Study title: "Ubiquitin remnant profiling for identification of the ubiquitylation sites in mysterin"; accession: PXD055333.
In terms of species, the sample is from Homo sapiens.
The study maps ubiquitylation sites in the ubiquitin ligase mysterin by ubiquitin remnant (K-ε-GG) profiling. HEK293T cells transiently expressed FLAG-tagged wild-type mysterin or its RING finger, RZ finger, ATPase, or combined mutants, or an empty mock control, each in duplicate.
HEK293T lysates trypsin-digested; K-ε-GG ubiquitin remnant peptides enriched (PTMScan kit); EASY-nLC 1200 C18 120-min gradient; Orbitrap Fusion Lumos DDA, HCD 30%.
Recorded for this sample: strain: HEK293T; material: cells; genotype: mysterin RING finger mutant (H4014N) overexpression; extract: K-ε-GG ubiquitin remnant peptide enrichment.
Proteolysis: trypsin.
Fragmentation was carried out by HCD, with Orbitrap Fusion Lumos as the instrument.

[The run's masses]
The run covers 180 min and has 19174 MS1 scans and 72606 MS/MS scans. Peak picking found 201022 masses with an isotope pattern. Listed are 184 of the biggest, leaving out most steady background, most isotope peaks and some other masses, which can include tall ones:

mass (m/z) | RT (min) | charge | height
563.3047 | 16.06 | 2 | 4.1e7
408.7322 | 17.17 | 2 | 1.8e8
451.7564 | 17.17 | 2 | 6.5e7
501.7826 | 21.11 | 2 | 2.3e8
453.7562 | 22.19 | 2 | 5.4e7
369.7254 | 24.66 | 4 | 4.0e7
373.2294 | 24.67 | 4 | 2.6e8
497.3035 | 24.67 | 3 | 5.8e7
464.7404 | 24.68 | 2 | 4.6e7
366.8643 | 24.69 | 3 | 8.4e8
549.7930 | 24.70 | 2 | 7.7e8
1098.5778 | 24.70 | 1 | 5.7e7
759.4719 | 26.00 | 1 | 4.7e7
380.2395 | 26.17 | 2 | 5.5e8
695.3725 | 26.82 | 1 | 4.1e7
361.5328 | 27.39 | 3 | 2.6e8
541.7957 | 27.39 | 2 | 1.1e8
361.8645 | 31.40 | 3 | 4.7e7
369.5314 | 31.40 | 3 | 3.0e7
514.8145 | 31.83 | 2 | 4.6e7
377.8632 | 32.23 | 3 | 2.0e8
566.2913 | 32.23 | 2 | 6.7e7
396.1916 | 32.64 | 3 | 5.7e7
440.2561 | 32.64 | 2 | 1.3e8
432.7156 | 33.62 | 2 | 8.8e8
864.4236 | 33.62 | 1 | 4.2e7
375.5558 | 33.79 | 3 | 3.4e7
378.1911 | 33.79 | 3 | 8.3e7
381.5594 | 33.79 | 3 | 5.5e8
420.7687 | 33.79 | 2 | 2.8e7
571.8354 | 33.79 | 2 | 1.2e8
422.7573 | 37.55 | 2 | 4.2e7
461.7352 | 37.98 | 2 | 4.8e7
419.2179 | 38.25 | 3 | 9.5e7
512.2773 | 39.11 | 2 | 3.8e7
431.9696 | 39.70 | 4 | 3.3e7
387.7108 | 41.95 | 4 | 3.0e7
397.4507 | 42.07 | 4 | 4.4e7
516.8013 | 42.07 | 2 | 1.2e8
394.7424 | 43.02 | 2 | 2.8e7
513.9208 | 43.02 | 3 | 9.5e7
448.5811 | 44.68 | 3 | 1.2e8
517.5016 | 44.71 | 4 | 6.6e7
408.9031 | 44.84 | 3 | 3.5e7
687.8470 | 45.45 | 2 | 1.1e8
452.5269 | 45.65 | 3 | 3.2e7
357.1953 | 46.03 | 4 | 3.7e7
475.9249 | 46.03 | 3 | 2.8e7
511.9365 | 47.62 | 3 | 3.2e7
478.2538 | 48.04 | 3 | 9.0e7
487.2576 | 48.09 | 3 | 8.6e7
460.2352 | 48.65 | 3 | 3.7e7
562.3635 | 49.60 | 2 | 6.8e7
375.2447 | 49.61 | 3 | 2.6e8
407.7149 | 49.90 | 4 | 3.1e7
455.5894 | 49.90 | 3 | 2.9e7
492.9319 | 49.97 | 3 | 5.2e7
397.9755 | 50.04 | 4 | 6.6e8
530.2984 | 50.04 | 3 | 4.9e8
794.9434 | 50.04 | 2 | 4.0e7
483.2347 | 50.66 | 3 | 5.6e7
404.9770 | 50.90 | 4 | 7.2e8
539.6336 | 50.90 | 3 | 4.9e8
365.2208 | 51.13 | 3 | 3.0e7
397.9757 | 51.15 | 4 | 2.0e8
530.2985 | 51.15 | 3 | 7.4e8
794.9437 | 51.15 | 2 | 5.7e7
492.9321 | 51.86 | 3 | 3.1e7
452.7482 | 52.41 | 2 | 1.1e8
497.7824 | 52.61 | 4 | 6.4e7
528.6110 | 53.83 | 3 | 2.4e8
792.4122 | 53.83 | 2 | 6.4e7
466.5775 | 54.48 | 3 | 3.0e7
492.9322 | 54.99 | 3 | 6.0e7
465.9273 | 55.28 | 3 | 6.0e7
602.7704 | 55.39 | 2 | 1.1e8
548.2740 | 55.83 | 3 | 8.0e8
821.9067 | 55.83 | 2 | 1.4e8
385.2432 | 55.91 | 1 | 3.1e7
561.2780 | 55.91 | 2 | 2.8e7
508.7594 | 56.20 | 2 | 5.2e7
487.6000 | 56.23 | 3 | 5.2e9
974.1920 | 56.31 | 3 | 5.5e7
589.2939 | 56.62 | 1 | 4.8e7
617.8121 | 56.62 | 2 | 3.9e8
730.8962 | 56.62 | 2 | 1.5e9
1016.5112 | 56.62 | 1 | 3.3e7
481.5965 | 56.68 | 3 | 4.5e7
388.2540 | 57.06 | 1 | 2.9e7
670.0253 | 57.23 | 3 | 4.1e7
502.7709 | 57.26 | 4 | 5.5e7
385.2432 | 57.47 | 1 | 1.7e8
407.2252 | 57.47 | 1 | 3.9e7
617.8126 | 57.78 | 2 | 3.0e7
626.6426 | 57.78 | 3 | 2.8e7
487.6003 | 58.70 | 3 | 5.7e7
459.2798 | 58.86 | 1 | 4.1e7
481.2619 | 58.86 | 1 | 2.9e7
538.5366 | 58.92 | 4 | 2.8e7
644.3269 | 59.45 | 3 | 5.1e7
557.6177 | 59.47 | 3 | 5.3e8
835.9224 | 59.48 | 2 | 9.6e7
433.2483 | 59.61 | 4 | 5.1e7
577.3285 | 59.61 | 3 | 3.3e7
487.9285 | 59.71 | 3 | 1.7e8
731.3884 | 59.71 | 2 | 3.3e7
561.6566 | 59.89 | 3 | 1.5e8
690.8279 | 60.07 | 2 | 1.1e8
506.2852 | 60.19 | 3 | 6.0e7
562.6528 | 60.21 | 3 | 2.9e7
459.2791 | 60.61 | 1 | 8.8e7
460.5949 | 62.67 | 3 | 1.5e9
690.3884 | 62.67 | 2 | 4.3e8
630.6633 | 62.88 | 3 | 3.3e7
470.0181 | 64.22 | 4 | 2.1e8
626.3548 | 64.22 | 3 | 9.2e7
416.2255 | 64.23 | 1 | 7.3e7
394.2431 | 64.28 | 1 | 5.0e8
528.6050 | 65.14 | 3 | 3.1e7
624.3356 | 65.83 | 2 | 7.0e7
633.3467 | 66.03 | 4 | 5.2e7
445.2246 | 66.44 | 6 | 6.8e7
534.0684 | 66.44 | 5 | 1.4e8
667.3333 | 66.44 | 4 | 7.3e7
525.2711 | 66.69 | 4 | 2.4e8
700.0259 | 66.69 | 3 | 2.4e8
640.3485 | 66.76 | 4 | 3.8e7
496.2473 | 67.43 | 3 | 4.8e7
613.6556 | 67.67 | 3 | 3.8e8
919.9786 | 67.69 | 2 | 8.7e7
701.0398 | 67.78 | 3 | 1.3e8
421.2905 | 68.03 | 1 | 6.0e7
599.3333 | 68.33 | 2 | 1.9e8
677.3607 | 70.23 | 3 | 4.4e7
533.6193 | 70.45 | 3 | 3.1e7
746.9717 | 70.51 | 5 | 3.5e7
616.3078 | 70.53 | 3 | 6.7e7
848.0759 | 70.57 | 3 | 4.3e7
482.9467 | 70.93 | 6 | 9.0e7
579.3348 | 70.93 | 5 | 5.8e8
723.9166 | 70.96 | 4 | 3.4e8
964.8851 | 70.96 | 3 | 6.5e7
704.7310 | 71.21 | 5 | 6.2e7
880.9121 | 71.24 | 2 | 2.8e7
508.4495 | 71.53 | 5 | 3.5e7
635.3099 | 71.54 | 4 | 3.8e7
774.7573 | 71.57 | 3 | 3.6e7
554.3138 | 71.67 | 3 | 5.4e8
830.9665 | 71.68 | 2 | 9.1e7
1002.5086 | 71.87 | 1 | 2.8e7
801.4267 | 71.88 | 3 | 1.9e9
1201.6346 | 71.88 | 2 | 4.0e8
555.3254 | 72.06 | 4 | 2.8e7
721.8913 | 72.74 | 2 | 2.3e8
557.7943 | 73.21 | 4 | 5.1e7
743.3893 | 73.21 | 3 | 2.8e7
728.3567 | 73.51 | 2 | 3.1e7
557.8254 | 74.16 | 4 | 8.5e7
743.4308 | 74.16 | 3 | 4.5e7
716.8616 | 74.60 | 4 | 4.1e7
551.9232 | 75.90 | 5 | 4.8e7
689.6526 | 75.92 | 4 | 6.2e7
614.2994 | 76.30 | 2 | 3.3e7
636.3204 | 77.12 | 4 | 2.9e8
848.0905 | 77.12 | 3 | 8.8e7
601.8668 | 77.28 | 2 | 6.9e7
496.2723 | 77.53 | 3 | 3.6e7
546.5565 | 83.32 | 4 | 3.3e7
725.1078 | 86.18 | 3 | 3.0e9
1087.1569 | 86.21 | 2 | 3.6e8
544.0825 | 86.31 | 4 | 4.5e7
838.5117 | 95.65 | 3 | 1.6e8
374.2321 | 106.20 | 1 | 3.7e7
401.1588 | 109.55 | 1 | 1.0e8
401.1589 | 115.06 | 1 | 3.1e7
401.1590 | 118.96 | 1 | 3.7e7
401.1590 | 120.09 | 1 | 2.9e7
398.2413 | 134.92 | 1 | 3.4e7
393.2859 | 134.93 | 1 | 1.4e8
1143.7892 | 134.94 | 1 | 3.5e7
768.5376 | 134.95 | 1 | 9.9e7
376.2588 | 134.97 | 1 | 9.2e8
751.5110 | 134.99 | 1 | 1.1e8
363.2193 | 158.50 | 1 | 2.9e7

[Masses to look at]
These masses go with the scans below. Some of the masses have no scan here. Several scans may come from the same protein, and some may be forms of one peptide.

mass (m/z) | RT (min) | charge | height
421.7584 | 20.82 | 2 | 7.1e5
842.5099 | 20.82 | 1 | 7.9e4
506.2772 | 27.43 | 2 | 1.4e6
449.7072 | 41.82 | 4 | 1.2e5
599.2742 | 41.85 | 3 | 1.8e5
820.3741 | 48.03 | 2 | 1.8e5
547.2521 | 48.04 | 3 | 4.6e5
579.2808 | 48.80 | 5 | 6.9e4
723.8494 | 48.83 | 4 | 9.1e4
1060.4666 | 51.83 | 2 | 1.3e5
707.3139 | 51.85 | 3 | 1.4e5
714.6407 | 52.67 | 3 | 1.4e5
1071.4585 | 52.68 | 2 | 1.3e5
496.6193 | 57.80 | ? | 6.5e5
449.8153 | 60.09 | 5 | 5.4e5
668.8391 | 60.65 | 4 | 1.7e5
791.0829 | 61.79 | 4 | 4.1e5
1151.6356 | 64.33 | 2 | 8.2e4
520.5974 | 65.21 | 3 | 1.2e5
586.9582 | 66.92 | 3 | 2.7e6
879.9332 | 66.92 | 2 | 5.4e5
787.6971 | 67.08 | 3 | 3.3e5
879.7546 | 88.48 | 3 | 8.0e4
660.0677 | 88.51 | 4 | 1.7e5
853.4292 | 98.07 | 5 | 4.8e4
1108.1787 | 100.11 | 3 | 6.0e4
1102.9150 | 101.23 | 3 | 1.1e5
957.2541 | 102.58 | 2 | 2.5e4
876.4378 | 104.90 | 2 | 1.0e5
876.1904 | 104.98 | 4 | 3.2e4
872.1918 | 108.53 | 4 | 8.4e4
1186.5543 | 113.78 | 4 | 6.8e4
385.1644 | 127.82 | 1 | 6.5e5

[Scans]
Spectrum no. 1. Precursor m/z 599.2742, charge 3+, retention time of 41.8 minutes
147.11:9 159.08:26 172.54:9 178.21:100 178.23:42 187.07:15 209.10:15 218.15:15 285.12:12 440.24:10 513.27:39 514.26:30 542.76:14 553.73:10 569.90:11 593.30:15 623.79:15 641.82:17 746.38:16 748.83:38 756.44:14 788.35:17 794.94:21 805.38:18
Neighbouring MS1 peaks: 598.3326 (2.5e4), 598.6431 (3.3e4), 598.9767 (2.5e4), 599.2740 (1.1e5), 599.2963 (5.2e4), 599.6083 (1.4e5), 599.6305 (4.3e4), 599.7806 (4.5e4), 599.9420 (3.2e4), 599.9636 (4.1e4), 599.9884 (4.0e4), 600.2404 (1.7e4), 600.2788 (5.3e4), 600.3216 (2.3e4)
Leading candidate: DAIYSHK(+114.04)NC(+57.02)PYDAK 90%
Protein: Zinc finger CCCH-type antiviral protein 1 (ZC3HAV1, Q7Z2W4)
Peak labels: 147.11 y1, 159.08 a2, 187.07 b2, 218.15 y2, 593.30 y5, 623.79 y9^2+, 748.83 y11^2+, 805.38 y12^2+

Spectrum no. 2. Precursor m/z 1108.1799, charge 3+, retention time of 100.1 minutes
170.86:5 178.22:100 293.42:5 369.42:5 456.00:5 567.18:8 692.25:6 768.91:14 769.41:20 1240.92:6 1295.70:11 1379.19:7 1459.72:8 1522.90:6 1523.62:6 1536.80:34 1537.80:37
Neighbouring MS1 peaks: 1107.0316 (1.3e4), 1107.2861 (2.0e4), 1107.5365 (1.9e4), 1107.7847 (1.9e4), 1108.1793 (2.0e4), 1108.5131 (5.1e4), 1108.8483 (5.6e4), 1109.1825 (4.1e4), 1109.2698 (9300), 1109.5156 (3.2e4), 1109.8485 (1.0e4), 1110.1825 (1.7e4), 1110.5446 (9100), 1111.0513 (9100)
Leading candidate: DGSFC(+57.02)PIVMC(+57.02)GDFNSVPGSPLYSFIK(+114.04)EGK 45%; else DGSFC(+57.02)PIVMC(+57.02)GDFNSVPGSPLYSFIKEGK(+114.04) 15%; else something unlisted 40%
The fragments leave the site open.
Protein: Protein angel homolog 2 (ANGEL2, Q5VTE6), if the peptide is right
Peak labels under the best match: 567.18 b5, 768.91 y13^2+, 769.41 y13^2+ M+1, 1295.70 y10, 1536.80 y13, 1537.80 y13 M+1

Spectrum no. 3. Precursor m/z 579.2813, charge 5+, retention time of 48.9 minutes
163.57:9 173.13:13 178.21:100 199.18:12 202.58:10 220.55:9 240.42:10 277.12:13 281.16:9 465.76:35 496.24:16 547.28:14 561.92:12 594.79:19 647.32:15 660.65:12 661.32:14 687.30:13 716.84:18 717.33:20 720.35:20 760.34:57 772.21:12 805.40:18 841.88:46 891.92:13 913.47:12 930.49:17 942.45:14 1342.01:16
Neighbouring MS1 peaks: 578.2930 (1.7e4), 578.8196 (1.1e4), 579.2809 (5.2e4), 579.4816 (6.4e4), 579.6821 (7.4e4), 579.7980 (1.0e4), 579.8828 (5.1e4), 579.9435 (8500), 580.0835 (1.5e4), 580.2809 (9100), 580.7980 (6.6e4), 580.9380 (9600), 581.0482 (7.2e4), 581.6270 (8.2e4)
Leading candidate: LLK(+114.04)EGEEPTVYSDEEEPKDESARK 90%
Protein: Membrane-associated progesterone receptor component 1 (PGRMC1, O00264)
Peak labels: 199.18 a2, 465.76 y8^2+, 547.28 b9-H2O^2+, 594.79 y10^2+, 660.65 y17^3+, 716.84 y12^2+, 760.34 y13^2+, 841.88 y14^2+, 913.47 b7, 930.49 y8

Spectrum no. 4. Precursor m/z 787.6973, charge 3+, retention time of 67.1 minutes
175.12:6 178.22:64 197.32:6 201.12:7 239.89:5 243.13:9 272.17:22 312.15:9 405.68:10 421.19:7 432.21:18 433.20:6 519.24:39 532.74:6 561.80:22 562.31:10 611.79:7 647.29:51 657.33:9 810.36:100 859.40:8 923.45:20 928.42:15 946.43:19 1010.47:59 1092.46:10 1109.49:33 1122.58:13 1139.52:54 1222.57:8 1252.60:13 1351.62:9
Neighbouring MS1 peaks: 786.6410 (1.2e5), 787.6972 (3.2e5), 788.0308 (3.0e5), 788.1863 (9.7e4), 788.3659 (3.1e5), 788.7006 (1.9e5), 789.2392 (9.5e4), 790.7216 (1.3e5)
Leading candidate: K(+114.04)NSNVDSSYLESLYQSC(+57.02)PR 99%
Protein: Zinc finger CCCH-type antiviral protein 1 (ZC3HAV1, Q7Z2W4)
Peak labels: 175.12 y1, 201.12 int(SL), 243.13 int(LE), 272.17 y2, 405.68 y6^2+, 421.19 b7-H2O^2+, 432.21 y3, 519.24 y4, 611.79 b10^2+, 647.29 y5, 657.33 b5, 810.36 y6, 859.40 b7, 923.45 y7, 928.42 b8-H2O, 946.43 b8, 1010.47 y8, 1092.46 b9-NH3, 1109.49 b9, 1139.52 y9, 1222.57 b10, 1252.60 y10, 1351.62 b11

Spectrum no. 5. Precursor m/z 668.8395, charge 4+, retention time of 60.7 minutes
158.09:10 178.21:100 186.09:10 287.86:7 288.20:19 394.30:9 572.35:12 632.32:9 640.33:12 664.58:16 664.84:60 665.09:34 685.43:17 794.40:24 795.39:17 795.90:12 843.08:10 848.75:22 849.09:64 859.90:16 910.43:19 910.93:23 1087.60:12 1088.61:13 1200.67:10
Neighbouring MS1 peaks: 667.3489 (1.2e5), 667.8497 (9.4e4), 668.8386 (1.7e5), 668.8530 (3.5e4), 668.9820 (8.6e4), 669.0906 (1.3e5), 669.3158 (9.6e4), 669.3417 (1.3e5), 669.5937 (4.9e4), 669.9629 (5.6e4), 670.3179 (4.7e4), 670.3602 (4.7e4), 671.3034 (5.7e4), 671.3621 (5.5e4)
Leading candidate: KYC(+57.02)QRPC(+57.02)DNLHLC(+57.02)K(+114.04)LNLLGR 85%; else K(+114.04)YC(+57.02)QRPC(+57.02)DNLHLC(+57.02)KLNLLGR 5%
The fragments leave the site open.
Protein: Zinc finger CCCH-type antiviral protein 1 (ZC3HAV1, Q7Z2W4)
Peak labels under the best match: 158.09 y1-NH3, 572.35 y5, 664.58 prec-NH3^4+, 685.43 y6, 794.40 y18^3+, 848.75 y19^3+, 849.09 y19^3+ M+1, 1087.60 y8, 1088.61 y8 M+1, 1200.67 y9

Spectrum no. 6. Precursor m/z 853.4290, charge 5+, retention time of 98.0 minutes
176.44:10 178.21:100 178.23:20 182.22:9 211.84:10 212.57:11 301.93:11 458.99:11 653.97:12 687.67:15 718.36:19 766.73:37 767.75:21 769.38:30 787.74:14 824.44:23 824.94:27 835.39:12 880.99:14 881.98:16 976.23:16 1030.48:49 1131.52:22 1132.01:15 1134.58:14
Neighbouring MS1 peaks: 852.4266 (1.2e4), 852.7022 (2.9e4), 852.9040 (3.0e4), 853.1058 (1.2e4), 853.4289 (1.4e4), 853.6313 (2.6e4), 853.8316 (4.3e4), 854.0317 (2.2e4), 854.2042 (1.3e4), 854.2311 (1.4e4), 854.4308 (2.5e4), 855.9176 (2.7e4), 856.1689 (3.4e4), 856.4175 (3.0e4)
Leading candidate: NHELSGLNKEELAVLLLQSDPFFMPEIC(+57.02)K(+114.04)SYKGEGR 30%; else NHELSGLNKEELAVLLLQSDPFFMPEIC(+57.02)KSYK(+114.04)GEGR 25%; else something unlisted 45%
The fragments leave the site open.
Protein: Zinc finger CCCH-type antiviral protein 1 (ZC3HAV1, Q7Z2W4), if the peptide is right
Peak labels under the best match: 718.36 b13^2+, 767.75 b21^3+, 769.38 y12^2+, 824.44 b15^2+, 824.94 b15^2+ M+1, 880.99 b16^2+, 1030.48 y16^2+, 1131.52 y18^2+

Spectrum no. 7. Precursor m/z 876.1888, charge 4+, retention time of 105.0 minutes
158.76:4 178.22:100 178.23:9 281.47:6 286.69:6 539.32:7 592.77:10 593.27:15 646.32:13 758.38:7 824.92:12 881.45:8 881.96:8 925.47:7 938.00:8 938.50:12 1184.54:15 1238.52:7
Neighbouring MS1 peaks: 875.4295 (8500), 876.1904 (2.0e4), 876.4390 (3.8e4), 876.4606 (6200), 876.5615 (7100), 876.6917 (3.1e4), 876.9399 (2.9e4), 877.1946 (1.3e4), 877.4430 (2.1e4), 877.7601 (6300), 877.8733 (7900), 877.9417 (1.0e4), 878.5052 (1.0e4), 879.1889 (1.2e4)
Leading candidate: NHELSGLNK(+114.04)EELAVLLLQSDPFFM(+15.99)PEIC(+57.02)K 60%; else something unlisted 40%
Protein: Zinc finger CCCH-type antiviral protein 1 (ZC3HAV1, Q7Z2W4), if the peptide is right
Peak labels: 592.77 y9^2+, 646.32 y5, 824.92 b14^2+, 881.45 b15^2+, 938.00 b16^2+, 938.50 b16^2+ M+1, 1184.54 y9

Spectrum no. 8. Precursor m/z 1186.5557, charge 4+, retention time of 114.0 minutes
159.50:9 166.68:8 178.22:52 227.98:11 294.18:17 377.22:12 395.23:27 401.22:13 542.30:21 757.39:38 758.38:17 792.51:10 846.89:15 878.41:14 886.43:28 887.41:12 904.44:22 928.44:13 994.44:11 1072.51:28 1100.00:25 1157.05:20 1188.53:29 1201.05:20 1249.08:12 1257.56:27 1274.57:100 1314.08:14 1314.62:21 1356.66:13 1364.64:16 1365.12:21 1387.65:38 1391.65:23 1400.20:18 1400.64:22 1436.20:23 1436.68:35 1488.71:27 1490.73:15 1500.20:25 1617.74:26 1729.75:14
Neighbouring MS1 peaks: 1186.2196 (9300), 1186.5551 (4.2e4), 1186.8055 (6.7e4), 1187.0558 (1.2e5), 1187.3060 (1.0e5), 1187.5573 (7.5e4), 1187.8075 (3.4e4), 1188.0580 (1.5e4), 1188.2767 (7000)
Leading candidate: GLATFC(+57.02)LDK(+114.04)EALKDEYDDLSDLTAAQQETLSDWESQFTFK 70%; else GLATFC(+57.02)LDKEALK(+114.04)DEYDDLSDLTAAQQETLSDWESQFTFK 20%
The fragments leave the site open.
Protein: Membrane-associated progesterone receptor component 1 (PGRMC1, O00264)
Peak labels under the best match: 294.18 y2, 377.22 y3-H2O, 395.23 y3, 542.30 y4, 757.39 y6, 878.41 b8, 886.43 y7, 928.44 y15-H2O^2+, 1072.51 y8, 1100.00 b18^2+, 1249.08 b21-NH3^2+, 1257.56 b21^2+, 1274.57 y10, 1364.64 b23^2+, 1387.65 y11, 1391.65 b24-NH3^2+, 1488.71 y12, 1617.74 y13

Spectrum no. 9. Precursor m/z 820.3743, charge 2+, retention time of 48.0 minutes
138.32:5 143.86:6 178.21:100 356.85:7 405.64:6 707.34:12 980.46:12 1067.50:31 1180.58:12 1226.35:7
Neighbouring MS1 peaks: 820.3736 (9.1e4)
Leading candidate: ADGDTLSC(+57.02)IC(+57.02)GK(+114.04)TK 85%; else something unlisted 15%
Protein: Inositol 1,4,5-trisphosphate receptor-interacting protein (ITPRIP, Q8IWB1)
Peak labels: 707.34 y5, 980.46 y7, 1067.50 y8, 1180.58 y9

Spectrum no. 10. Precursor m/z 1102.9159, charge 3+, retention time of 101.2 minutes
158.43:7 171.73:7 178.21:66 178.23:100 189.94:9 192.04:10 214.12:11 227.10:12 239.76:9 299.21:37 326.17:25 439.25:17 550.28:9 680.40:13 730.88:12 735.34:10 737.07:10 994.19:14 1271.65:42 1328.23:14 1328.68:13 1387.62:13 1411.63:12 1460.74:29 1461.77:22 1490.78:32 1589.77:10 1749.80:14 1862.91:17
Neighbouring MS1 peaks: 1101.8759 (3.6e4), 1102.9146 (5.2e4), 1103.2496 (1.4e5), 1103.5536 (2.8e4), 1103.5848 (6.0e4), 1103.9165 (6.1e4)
Leading candidate: VGGIPEVLPENLIILC(+57.02)EPSVK(+114.04)SLC(+57.02)EGLEK 60%; else VGGIPEVLPENLIILC(+57.02)EPSVKSLC(+57.02)EGLEK(+114.04) 30%
The fragments leave the site open.
Protein: Phosphatidylinositol N-acetylglucosaminyltransferase subunit A (PIGA, P37287)
Peak labels under the best match: 214.12 b3, 326.17 int(PEV), 439.25 int(IPEV), 680.40 int(PENLII), 730.88 y12^2+, 735.34 y6, 1271.65 y21^2+, 1460.74 y12, 1490.78 y25^2+, 1589.77 y13, 1749.80 y14, 1862.91 y15

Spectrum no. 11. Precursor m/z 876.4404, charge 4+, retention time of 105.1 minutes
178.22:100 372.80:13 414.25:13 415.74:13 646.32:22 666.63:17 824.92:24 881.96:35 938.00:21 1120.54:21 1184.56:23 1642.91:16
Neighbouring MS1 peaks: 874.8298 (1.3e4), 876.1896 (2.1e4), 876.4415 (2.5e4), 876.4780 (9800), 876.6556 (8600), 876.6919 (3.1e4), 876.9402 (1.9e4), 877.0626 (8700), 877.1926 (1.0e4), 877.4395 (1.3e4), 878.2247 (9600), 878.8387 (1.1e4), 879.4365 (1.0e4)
Leading candidate: NHELSGLNK(+114.04)EELAVLLLQSDPFFM(+15.99)PEIC(+57.02)K as its M+1 isotope 60%; else something unlisted 40%
Protein: Zinc finger CCCH-type antiviral protein 1 (ZC3HAV1, Q7Z2W4), if the peptide is right
Peak labels: 646.32 y5, 824.92 b14^2+, 938.00 b16^2+, 1120.54 y9-CH4SO, 1184.56 y9

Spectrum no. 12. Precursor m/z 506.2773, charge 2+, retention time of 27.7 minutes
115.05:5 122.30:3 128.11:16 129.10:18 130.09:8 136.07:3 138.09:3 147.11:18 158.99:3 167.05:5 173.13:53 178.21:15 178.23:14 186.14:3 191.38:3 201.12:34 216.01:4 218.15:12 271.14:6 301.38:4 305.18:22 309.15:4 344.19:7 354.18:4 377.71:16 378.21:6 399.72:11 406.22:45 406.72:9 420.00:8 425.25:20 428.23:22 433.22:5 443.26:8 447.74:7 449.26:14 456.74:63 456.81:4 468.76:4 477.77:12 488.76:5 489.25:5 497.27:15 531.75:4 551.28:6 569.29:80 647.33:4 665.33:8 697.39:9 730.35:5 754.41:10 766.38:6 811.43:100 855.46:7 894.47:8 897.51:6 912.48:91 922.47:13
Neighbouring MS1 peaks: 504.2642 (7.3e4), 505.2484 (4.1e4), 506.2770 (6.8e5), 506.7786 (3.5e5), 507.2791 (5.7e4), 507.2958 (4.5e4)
Leading candidate: VTK(+114.04)YTSAK 99%
Protein: Histone H2B type 1-K (H2BC12, O60814) (or a close relative)
Peak labels: 129.10 y1-H2O, 130.09 y1-NH3, 136.07 imm. Y, 147.11 y1, 173.13 a2, 201.12 b2, 218.15 y2, 305.18 y3, 344.19 int(TK(+114.04)), 406.22 y4, 425.25 b3-H2O, 433.22 b7^2+, 443.26 b3, 447.74 y7-H2O^2+, 456.74 y7^2+, 497.27 prec-H2O^2+, 551.28 y5-H2O, 569.29 y5, 811.43 y6, 894.47 y7-H2O, 912.48 y7

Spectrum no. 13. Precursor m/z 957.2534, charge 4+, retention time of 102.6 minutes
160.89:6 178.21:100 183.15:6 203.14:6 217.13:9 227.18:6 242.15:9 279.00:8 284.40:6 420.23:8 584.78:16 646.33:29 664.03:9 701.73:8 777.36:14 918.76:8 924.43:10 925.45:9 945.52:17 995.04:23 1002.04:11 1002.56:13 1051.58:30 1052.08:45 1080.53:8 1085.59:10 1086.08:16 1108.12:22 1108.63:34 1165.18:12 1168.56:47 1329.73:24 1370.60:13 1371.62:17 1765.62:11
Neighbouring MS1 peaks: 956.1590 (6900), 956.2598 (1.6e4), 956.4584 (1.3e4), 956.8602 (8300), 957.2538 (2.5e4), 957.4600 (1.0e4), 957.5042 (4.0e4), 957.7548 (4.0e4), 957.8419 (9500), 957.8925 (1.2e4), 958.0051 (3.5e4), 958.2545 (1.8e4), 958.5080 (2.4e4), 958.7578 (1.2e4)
Leading candidate: VLKNHELSGLNK(+114.04)EELAVLLLQSDPFFMPEIC(+57.02)K 45%; else VLK(+114.04)NHELSGLNKEELAVLLLQSDPFFMPEIC(+57.02)K 40%
The fragments leave the site open.
Protein: Zinc finger CCCH-type antiviral protein 1 (ZC3HAV1, Q7Z2W4)
Peak labels under the best match: 227.18 int(LL), 242.15 int(LQ), 420.23 y3, 584.78 y9^2+, 646.33 y5, 777.36 y6, 924.43 y7, 945.52 b16^2+, 995.04 b17^2+, 1051.58 b18^2+, 1052.08 b18^2+ M+1, 1108.12 b19^2+, 1108.63 b19^2+ M+1, 1168.56 y9, 1329.73 b23^2+, 1370.60 y11

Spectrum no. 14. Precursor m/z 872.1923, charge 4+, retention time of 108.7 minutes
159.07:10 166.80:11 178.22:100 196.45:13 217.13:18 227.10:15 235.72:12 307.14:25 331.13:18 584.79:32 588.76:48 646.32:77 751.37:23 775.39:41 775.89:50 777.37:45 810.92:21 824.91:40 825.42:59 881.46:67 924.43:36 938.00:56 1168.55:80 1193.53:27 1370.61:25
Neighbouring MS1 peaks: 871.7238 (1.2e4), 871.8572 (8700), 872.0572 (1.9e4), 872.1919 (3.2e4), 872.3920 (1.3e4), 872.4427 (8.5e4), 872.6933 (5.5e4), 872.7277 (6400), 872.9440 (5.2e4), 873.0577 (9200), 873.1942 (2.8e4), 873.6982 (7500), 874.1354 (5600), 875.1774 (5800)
Leading candidate: NHELSGLNK(+114.04)EELAVLLLQSDPFFMPEIC(+57.02)K 90%
Protein: Zinc finger CCCH-type antiviral protein 1 (ZC3HAV1, Q7Z2W4)
Peak labels: 307.14 y2, 331.13 int(QSD), 584.79 y9^2+, 646.32 y5, 751.37 b7, 775.39 b13^2+, 775.89 b13^2+ M+1, 777.37 y6, 824.91 b14^2+, 825.42 b14^2+ M+1, 881.46 b15^2+, 924.43 y7, 938.00 b16^2+, 1168.55 y9, 1370.61 y11

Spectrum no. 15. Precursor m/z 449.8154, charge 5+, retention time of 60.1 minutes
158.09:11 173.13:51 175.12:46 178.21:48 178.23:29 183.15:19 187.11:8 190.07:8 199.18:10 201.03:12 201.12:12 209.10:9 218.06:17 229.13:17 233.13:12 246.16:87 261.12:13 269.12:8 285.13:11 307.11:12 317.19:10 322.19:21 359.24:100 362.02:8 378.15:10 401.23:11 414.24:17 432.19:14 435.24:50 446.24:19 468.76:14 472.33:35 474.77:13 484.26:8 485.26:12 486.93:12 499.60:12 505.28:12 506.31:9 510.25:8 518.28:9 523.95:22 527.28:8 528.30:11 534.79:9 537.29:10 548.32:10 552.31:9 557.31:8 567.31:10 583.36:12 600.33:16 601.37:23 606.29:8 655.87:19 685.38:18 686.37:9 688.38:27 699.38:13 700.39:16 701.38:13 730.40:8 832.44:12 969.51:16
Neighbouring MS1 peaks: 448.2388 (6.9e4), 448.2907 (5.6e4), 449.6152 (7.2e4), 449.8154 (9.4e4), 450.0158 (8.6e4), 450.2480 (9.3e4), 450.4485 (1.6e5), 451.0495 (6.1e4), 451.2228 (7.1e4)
Leading candidate: GC(+57.02)PLN(+0.98)GSC(+57.02)SK(+114.04)VHFHLPYR as its M+1 isotope 90%
Protein: Zinc finger CCCH-type antiviral protein 1 (ZC3HAV1, Q7Z2W4)
Peak labels: 158.09 y1-NH3, 175.12 y1, 190.07 a2, 218.06 b2, 229.13 y5^3+, 435.24 y3, 485.26 y7^2+, 534.79 y8^2+, 548.32 y4, 606.29 y14^3+, 655.87 y9^2+, 685.38 y5, 699.38 y10^2+, 832.44 y6, 969.51 y7

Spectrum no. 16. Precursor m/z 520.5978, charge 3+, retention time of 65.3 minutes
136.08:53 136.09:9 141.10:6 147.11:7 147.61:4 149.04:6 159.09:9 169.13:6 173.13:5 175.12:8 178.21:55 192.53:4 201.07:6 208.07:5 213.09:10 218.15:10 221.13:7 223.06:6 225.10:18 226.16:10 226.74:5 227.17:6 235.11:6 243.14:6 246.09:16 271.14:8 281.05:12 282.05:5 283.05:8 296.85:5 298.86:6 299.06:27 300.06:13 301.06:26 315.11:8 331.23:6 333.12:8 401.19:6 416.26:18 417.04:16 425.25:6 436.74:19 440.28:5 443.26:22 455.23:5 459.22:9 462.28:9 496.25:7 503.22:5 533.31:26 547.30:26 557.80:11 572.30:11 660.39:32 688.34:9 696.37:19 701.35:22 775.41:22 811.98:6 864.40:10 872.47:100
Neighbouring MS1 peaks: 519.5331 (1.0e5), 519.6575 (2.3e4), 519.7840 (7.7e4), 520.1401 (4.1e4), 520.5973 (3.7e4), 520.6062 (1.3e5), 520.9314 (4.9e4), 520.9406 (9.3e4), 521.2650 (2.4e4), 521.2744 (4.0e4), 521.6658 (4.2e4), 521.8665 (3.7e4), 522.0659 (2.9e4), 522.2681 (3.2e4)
Leading candidate: K(+114.04)SEIEYYAMLAK 99%
Protein: Large ribosomal subunit protein eL30 (RPL30, P62888)
Peak labels: 136.08 imm. Y, 147.11 y1, 218.15 y2, 331.23 y3, 459.22 b3, 462.28 y4, 533.31 y5, 572.30 b4, 696.37 y6, 701.35 b5

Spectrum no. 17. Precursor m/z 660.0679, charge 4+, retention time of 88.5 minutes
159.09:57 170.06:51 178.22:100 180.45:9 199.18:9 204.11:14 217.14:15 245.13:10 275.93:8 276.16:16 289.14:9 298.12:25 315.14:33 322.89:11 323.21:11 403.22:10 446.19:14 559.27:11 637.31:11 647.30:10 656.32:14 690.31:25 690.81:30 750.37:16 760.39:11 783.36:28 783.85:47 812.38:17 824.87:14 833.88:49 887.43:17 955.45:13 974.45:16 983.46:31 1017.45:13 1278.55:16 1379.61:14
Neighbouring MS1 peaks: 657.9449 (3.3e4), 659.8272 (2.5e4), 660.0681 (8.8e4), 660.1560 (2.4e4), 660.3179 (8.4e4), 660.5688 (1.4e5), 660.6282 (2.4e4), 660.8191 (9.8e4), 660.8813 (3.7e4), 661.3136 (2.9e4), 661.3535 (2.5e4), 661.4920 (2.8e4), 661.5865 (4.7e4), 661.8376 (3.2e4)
Leading candidate: WQMLIGK(+114.04)TWTDFEHMETIEK 99%
Protein: Zinc finger CCCH-type antiviral protein 1 (ZC3HAV1, Q7Z2W4)
Peak labels: 159.09 imm. W, 217.14 int(ML-CO), 245.13 int(ML), 276.16 y2, 298.12 b2-NH3, 315.14 b2, 446.19 b3, 559.27 b4, 690.31 y11^2+, 690.81 y11^2+ M+1, 750.37 y6, 783.36 y12^2+, 824.87 y13-H2O^2+, 833.88 y13^2+, 887.43 y7, 974.45 y15-H2O^2+, 983.46 y15^2+, 1278.55 y10, 1379.61 y11

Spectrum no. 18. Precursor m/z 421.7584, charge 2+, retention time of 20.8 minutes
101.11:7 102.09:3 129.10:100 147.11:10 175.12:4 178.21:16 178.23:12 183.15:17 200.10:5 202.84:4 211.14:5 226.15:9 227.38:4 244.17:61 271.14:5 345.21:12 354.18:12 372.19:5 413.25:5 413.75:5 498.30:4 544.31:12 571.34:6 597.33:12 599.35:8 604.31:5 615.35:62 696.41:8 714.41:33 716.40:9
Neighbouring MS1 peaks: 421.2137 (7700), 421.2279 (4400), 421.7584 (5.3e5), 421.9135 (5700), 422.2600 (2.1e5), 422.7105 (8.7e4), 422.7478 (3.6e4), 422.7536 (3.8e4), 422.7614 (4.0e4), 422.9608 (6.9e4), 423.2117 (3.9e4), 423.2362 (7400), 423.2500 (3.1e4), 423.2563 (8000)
Leading candidate: KVAGAATPK 99%
Protein: Histone H1.3 (H1-3, P16402)
Peak labels: 101.11 a1, 129.10 y1-H2O, 147.11 y1, 200.10 int(AGA), 211.14 b2-NH3, 226.15 y2-H2O, 244.17 y2, 271.14 int(AGAA), 345.21 y3, 413.25 prec-NH3^2+, 498.30 b6, 544.31 y6, 597.33 y7-H2O, 599.35 b7, 615.35 y7, 696.41 b8, 714.41 y8

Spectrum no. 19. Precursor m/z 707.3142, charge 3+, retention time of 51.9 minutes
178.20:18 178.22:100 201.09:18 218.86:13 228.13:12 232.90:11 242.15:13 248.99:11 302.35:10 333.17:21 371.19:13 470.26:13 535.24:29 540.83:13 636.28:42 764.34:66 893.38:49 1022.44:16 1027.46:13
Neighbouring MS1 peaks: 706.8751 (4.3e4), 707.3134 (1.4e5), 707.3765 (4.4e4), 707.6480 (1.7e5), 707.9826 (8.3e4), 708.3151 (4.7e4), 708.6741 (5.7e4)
Leading candidate: GLAEVQQDGEAEEGATSDGEK 99%
Protein: A-kinase anchor protein 12 (AKAP12, Q02952)
Peak labels: 201.09 int(AE), 242.15 b3, 333.17 y3, 371.19 b4, 470.26 b5, 535.24 y5, 636.28 y6, 764.34 y8, 893.38 y9, 1022.44 y10, 1027.46 b10

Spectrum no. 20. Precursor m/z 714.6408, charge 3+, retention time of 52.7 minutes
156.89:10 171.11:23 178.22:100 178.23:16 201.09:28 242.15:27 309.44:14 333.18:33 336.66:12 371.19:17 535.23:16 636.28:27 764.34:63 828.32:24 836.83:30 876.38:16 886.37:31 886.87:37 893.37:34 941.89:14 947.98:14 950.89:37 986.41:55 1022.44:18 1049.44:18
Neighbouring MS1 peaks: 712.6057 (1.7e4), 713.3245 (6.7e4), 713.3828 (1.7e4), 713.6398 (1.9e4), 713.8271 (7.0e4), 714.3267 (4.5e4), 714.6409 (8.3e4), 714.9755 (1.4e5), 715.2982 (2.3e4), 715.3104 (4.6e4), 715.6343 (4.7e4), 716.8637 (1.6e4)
Relative to scan 19, this peptide measures about 21.98 Da heavier. Shared peaks include scan 19's b3, b4, y3, y5, y6, y8, y9 and y10. Moved by the same mass: scan 19's b10 to 1049.44.
Leading candidate: GLAEVQQDGEAEEGATSDGEK, carrying a sodium ion in place of a proton (+21.982 Da) at an undetermined site 90%
Protein: A-kinase anchor protein 12 (AKAP12, Q02952)
Peak labels: 171.11 b2, 201.09 int(AE), 242.15 b3, 333.18 y3, 371.19 b4, 535.23 y5, 636.28 y6, 764.34 y8, 828.32 y16-NH3^2+, 836.83 y16^2+, 886.37 y17^2+, 886.87 y17^2+ M+1, 893.37 y9, 941.89 y18-H2O^2+, 950.89 y18^2+, 986.41 y19^2+, 1022.44 y10, 1049.44 b10

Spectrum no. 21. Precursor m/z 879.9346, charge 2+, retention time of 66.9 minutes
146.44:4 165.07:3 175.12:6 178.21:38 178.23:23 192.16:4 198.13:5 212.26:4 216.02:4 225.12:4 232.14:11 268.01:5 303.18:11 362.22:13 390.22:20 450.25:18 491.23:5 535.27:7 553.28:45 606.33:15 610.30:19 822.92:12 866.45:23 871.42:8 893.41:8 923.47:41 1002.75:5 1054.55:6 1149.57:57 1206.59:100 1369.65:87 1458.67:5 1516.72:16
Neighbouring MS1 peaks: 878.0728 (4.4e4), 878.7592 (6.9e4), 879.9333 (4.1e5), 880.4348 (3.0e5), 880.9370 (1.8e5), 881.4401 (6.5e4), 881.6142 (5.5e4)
Leading candidate: K(+114.04)FYGPEGPYGVFAGR 99%
Protein: Membrane-associated progesterone receptor component 1 (PGRMC1, O00264)
Peak labels: 175.12 y1, 232.14 y2, 303.18 y3, 362.22 a2, 390.22 b2, 450.25 y4, 535.27 b3-H2O, 553.28 b3, 606.33 y6, 610.30 b4, 866.45 y8, 871.42 prec-NH3^2+, 893.41 b7, 923.47 y9, 1149.57 y11, 1206.59 y12, 1369.65 y13, 1516.72 y14

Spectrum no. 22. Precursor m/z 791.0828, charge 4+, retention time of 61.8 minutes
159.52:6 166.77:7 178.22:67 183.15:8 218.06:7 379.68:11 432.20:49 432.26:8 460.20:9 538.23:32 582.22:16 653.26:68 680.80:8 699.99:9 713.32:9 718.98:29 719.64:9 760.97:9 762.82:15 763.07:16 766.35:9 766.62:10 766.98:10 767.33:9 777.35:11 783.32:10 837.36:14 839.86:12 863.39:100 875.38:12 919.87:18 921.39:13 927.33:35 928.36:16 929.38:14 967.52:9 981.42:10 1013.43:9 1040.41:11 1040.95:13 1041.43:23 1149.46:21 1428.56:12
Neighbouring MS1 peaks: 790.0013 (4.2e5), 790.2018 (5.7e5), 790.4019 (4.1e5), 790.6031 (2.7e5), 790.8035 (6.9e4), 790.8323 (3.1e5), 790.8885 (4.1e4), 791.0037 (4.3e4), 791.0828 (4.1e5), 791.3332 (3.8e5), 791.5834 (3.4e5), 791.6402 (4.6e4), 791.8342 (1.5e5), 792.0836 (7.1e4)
Leading candidate: VDDHDSEEIC(+57.02)LDHLC(+57.02)K(+114.04)GC(+57.02)PLN(+0.98)GSC(+57.02)SK as its M+1 isotope 90%
Protein: Zinc finger CCCH-type antiviral protein 1 (ZC3HAV1, Q7Z2W4)
Peak labels: 218.06 int(GC(+57.02)), 432.20 y8^2+, 460.20 int(C(+57.02)K(+114.04)G), 538.23 y5, 582.22 b5, 653.26 y6, 766.35 y7, 783.32 b13^2+, 839.86 b14^2+, 863.39 y8, 919.87 b15^2+, 927.33 b8, 1040.41 b9, 1040.95 b16^2+, 1149.46 b18^2+, 1428.56 b12

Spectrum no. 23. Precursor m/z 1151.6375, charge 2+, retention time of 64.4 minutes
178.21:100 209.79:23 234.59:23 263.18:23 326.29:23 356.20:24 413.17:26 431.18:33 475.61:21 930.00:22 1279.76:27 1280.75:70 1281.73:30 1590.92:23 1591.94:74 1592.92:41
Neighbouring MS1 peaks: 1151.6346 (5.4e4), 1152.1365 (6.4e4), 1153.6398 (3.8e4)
Leading candidate: (+42.01)-SETAPLAPTIPAPAEKTPVKK(+114.04) 25%; else (+42.01)-SETAPLAPTIPAPAEK(+114.04)TPVKK 15%; else (+42.01)-SETAPLAPTIPAPAEKTPVK(+114.04)K 15%; else something unlisted 45%
The fragments leave the site open.
Protein: Histone H1.3 (H1-3, P16402), if the peptide is right
Peak labels under the best match: 413.17 b4-H2O, 431.18 b4, 1279.76 y11, 1590.92 y14

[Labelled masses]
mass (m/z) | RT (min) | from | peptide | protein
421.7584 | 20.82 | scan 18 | KVAGAATPK | H1-3
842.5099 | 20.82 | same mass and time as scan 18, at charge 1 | KVAGAATPK | H1-3
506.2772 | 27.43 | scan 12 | VTK(+114.04)YTSAK | H2BC12 (or a close relative)
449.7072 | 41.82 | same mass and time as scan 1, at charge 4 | DAIYSHK(+114.04)NC(+57.02)PYDAK | ZC3HAV1
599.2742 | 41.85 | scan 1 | DAIYSHK(+114.04)NC(+57.02)PYDAK | ZC3HAV1
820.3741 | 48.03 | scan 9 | ADGDTLSC(+57.02)IC(+57.02)GK(+114.04)TK | ITPRIP
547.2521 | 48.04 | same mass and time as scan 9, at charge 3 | ADGDTLSC(+57.02)IC(+57.02)GK(+114.04)TK | ITPRIP
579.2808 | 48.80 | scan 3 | LLK(+114.04)EGEEPTVYSDEEEPKDESARK | PGRMC1
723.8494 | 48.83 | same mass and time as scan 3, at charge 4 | LLK(+114.04)EGEEPTVYSDEEEPKDESARK | PGRMC1
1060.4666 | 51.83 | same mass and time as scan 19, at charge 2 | GLAEVQQDGEAEEGATSDGEK | AKAP12
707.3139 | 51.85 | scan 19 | GLAEVQQDGEAEEGATSDGEK | AKAP12
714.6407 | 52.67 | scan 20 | GLAEVQQDGEAEEGATSDGEK plus a sodium ion in place of a proton (+21.982 Da), site not determined | AKAP12
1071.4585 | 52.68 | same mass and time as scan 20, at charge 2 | GLAEVQQDGEAEEGATSDGEK with a sodium ion in place of a proton (+21.982 Da) (unlocalised) | AKAP12
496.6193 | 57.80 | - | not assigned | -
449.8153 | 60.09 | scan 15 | GC(+57.02)PLN(+0.98)GSC(+57.02)SK(+114.04)VHFHLPYR as its M+1 isotope | ZC3HAV1
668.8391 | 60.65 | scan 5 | KYC(+57.02)QRPC(+57.02)DNLHLC(+57.02)K(+114.04)LNLLGR (site uncertain) | ZC3HAV1
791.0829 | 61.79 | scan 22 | VDDHDSEEIC(+57.02)LDHLC(+57.02)K(+114.04)GC(+57.02)PLN(+0.98)GSC(+57.02)SK as its M+1 isotope | ZC3HAV1
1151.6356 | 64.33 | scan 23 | (+42.01)-SETAPLAPTIPAPAEKTPVKK(+114.04) (only a guess) | H1-3, if the peptide is right
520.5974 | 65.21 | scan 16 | K(+114.04)SEIEYYAMLAK | RPL30
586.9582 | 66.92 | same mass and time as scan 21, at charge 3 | K(+114.04)FYGPEGPYGVFAGR | PGRMC1
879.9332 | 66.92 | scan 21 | K(+114.04)FYGPEGPYGVFAGR | PGRMC1
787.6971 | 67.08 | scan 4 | K(+114.04)NSNVDSSYLESLYQSC(+57.02)PR | ZC3HAV1
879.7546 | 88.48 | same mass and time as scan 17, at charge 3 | WQMLIGK(+114.04)TWTDFEHMETIEK | ZC3HAV1
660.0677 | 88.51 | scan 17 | WQMLIGK(+114.04)TWTDFEHMETIEK | ZC3HAV1
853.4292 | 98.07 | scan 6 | NHELSGLNKEELAVLLLQSDPFFMPEIC(+57.02)K(+114.04)SYKGEGR (only a guess) | ZC3HAV1, if the peptide is right
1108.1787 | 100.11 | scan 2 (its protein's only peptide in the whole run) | DGSFC(+57.02)PIVMC(+57.02)GDFNSVPGSPLYSFIK(+114.04)EGK (only a guess) | ANGEL2, if the peptide is right (rests on one peptide)
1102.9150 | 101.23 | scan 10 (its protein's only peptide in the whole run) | VGGIPEVLPENLIILC(+57.02)EPSVK(+114.04)SLC(+57.02)EGLEK (site uncertain) | PIGA (rests on one peptide)
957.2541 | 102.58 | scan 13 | VLKNHELSGLNK(+114.04)EELAVLLLQSDPFFMPEIC(+57.02)K (site uncertain) | ZC3HAV1
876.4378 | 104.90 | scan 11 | NHELSGLNK(+114.04)EELAVLLLQSDPFFM(+15.99)PEIC(+57.02)K as its M+1 isotope (uncertain) | ZC3HAV1, if the peptide is right
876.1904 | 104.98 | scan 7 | NHELSGLNK(+114.04)EELAVLLLQSDPFFM(+15.99)PEIC(+57.02)K (uncertain) | ZC3HAV1, if the peptide is right
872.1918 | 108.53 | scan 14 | NHELSGLNK(+114.04)EELAVLLLQSDPFFMPEIC(+57.02)K | ZC3HAV1
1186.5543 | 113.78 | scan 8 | GLATFC(+57.02)LDK(+114.04)EALKDEYDDLSDLTAAQQETLSDWESQFTFK (site uncertain) | PGRMC1
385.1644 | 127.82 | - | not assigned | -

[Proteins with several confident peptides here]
- Scans 1, 4, 5, 13, 14, 15, 17 and 22: 8 peptides of Zinc finger CCCH-type antiviral protein 1 (ZC3HAV1, Q7Z2W4). These scans cover residues 76-95, 120-151, 504-557, 629-647 and 823-836 of its 902 residues. Scans 6, 7 and 11 may belong here too.
- Scans 3, 8 and 21: 3 peptides of Membrane-associated progesterone receptor component 1 (PGRMC1, O00264). These scans cover residues 105-119, 124-163 and 170-193 of its 195 residues.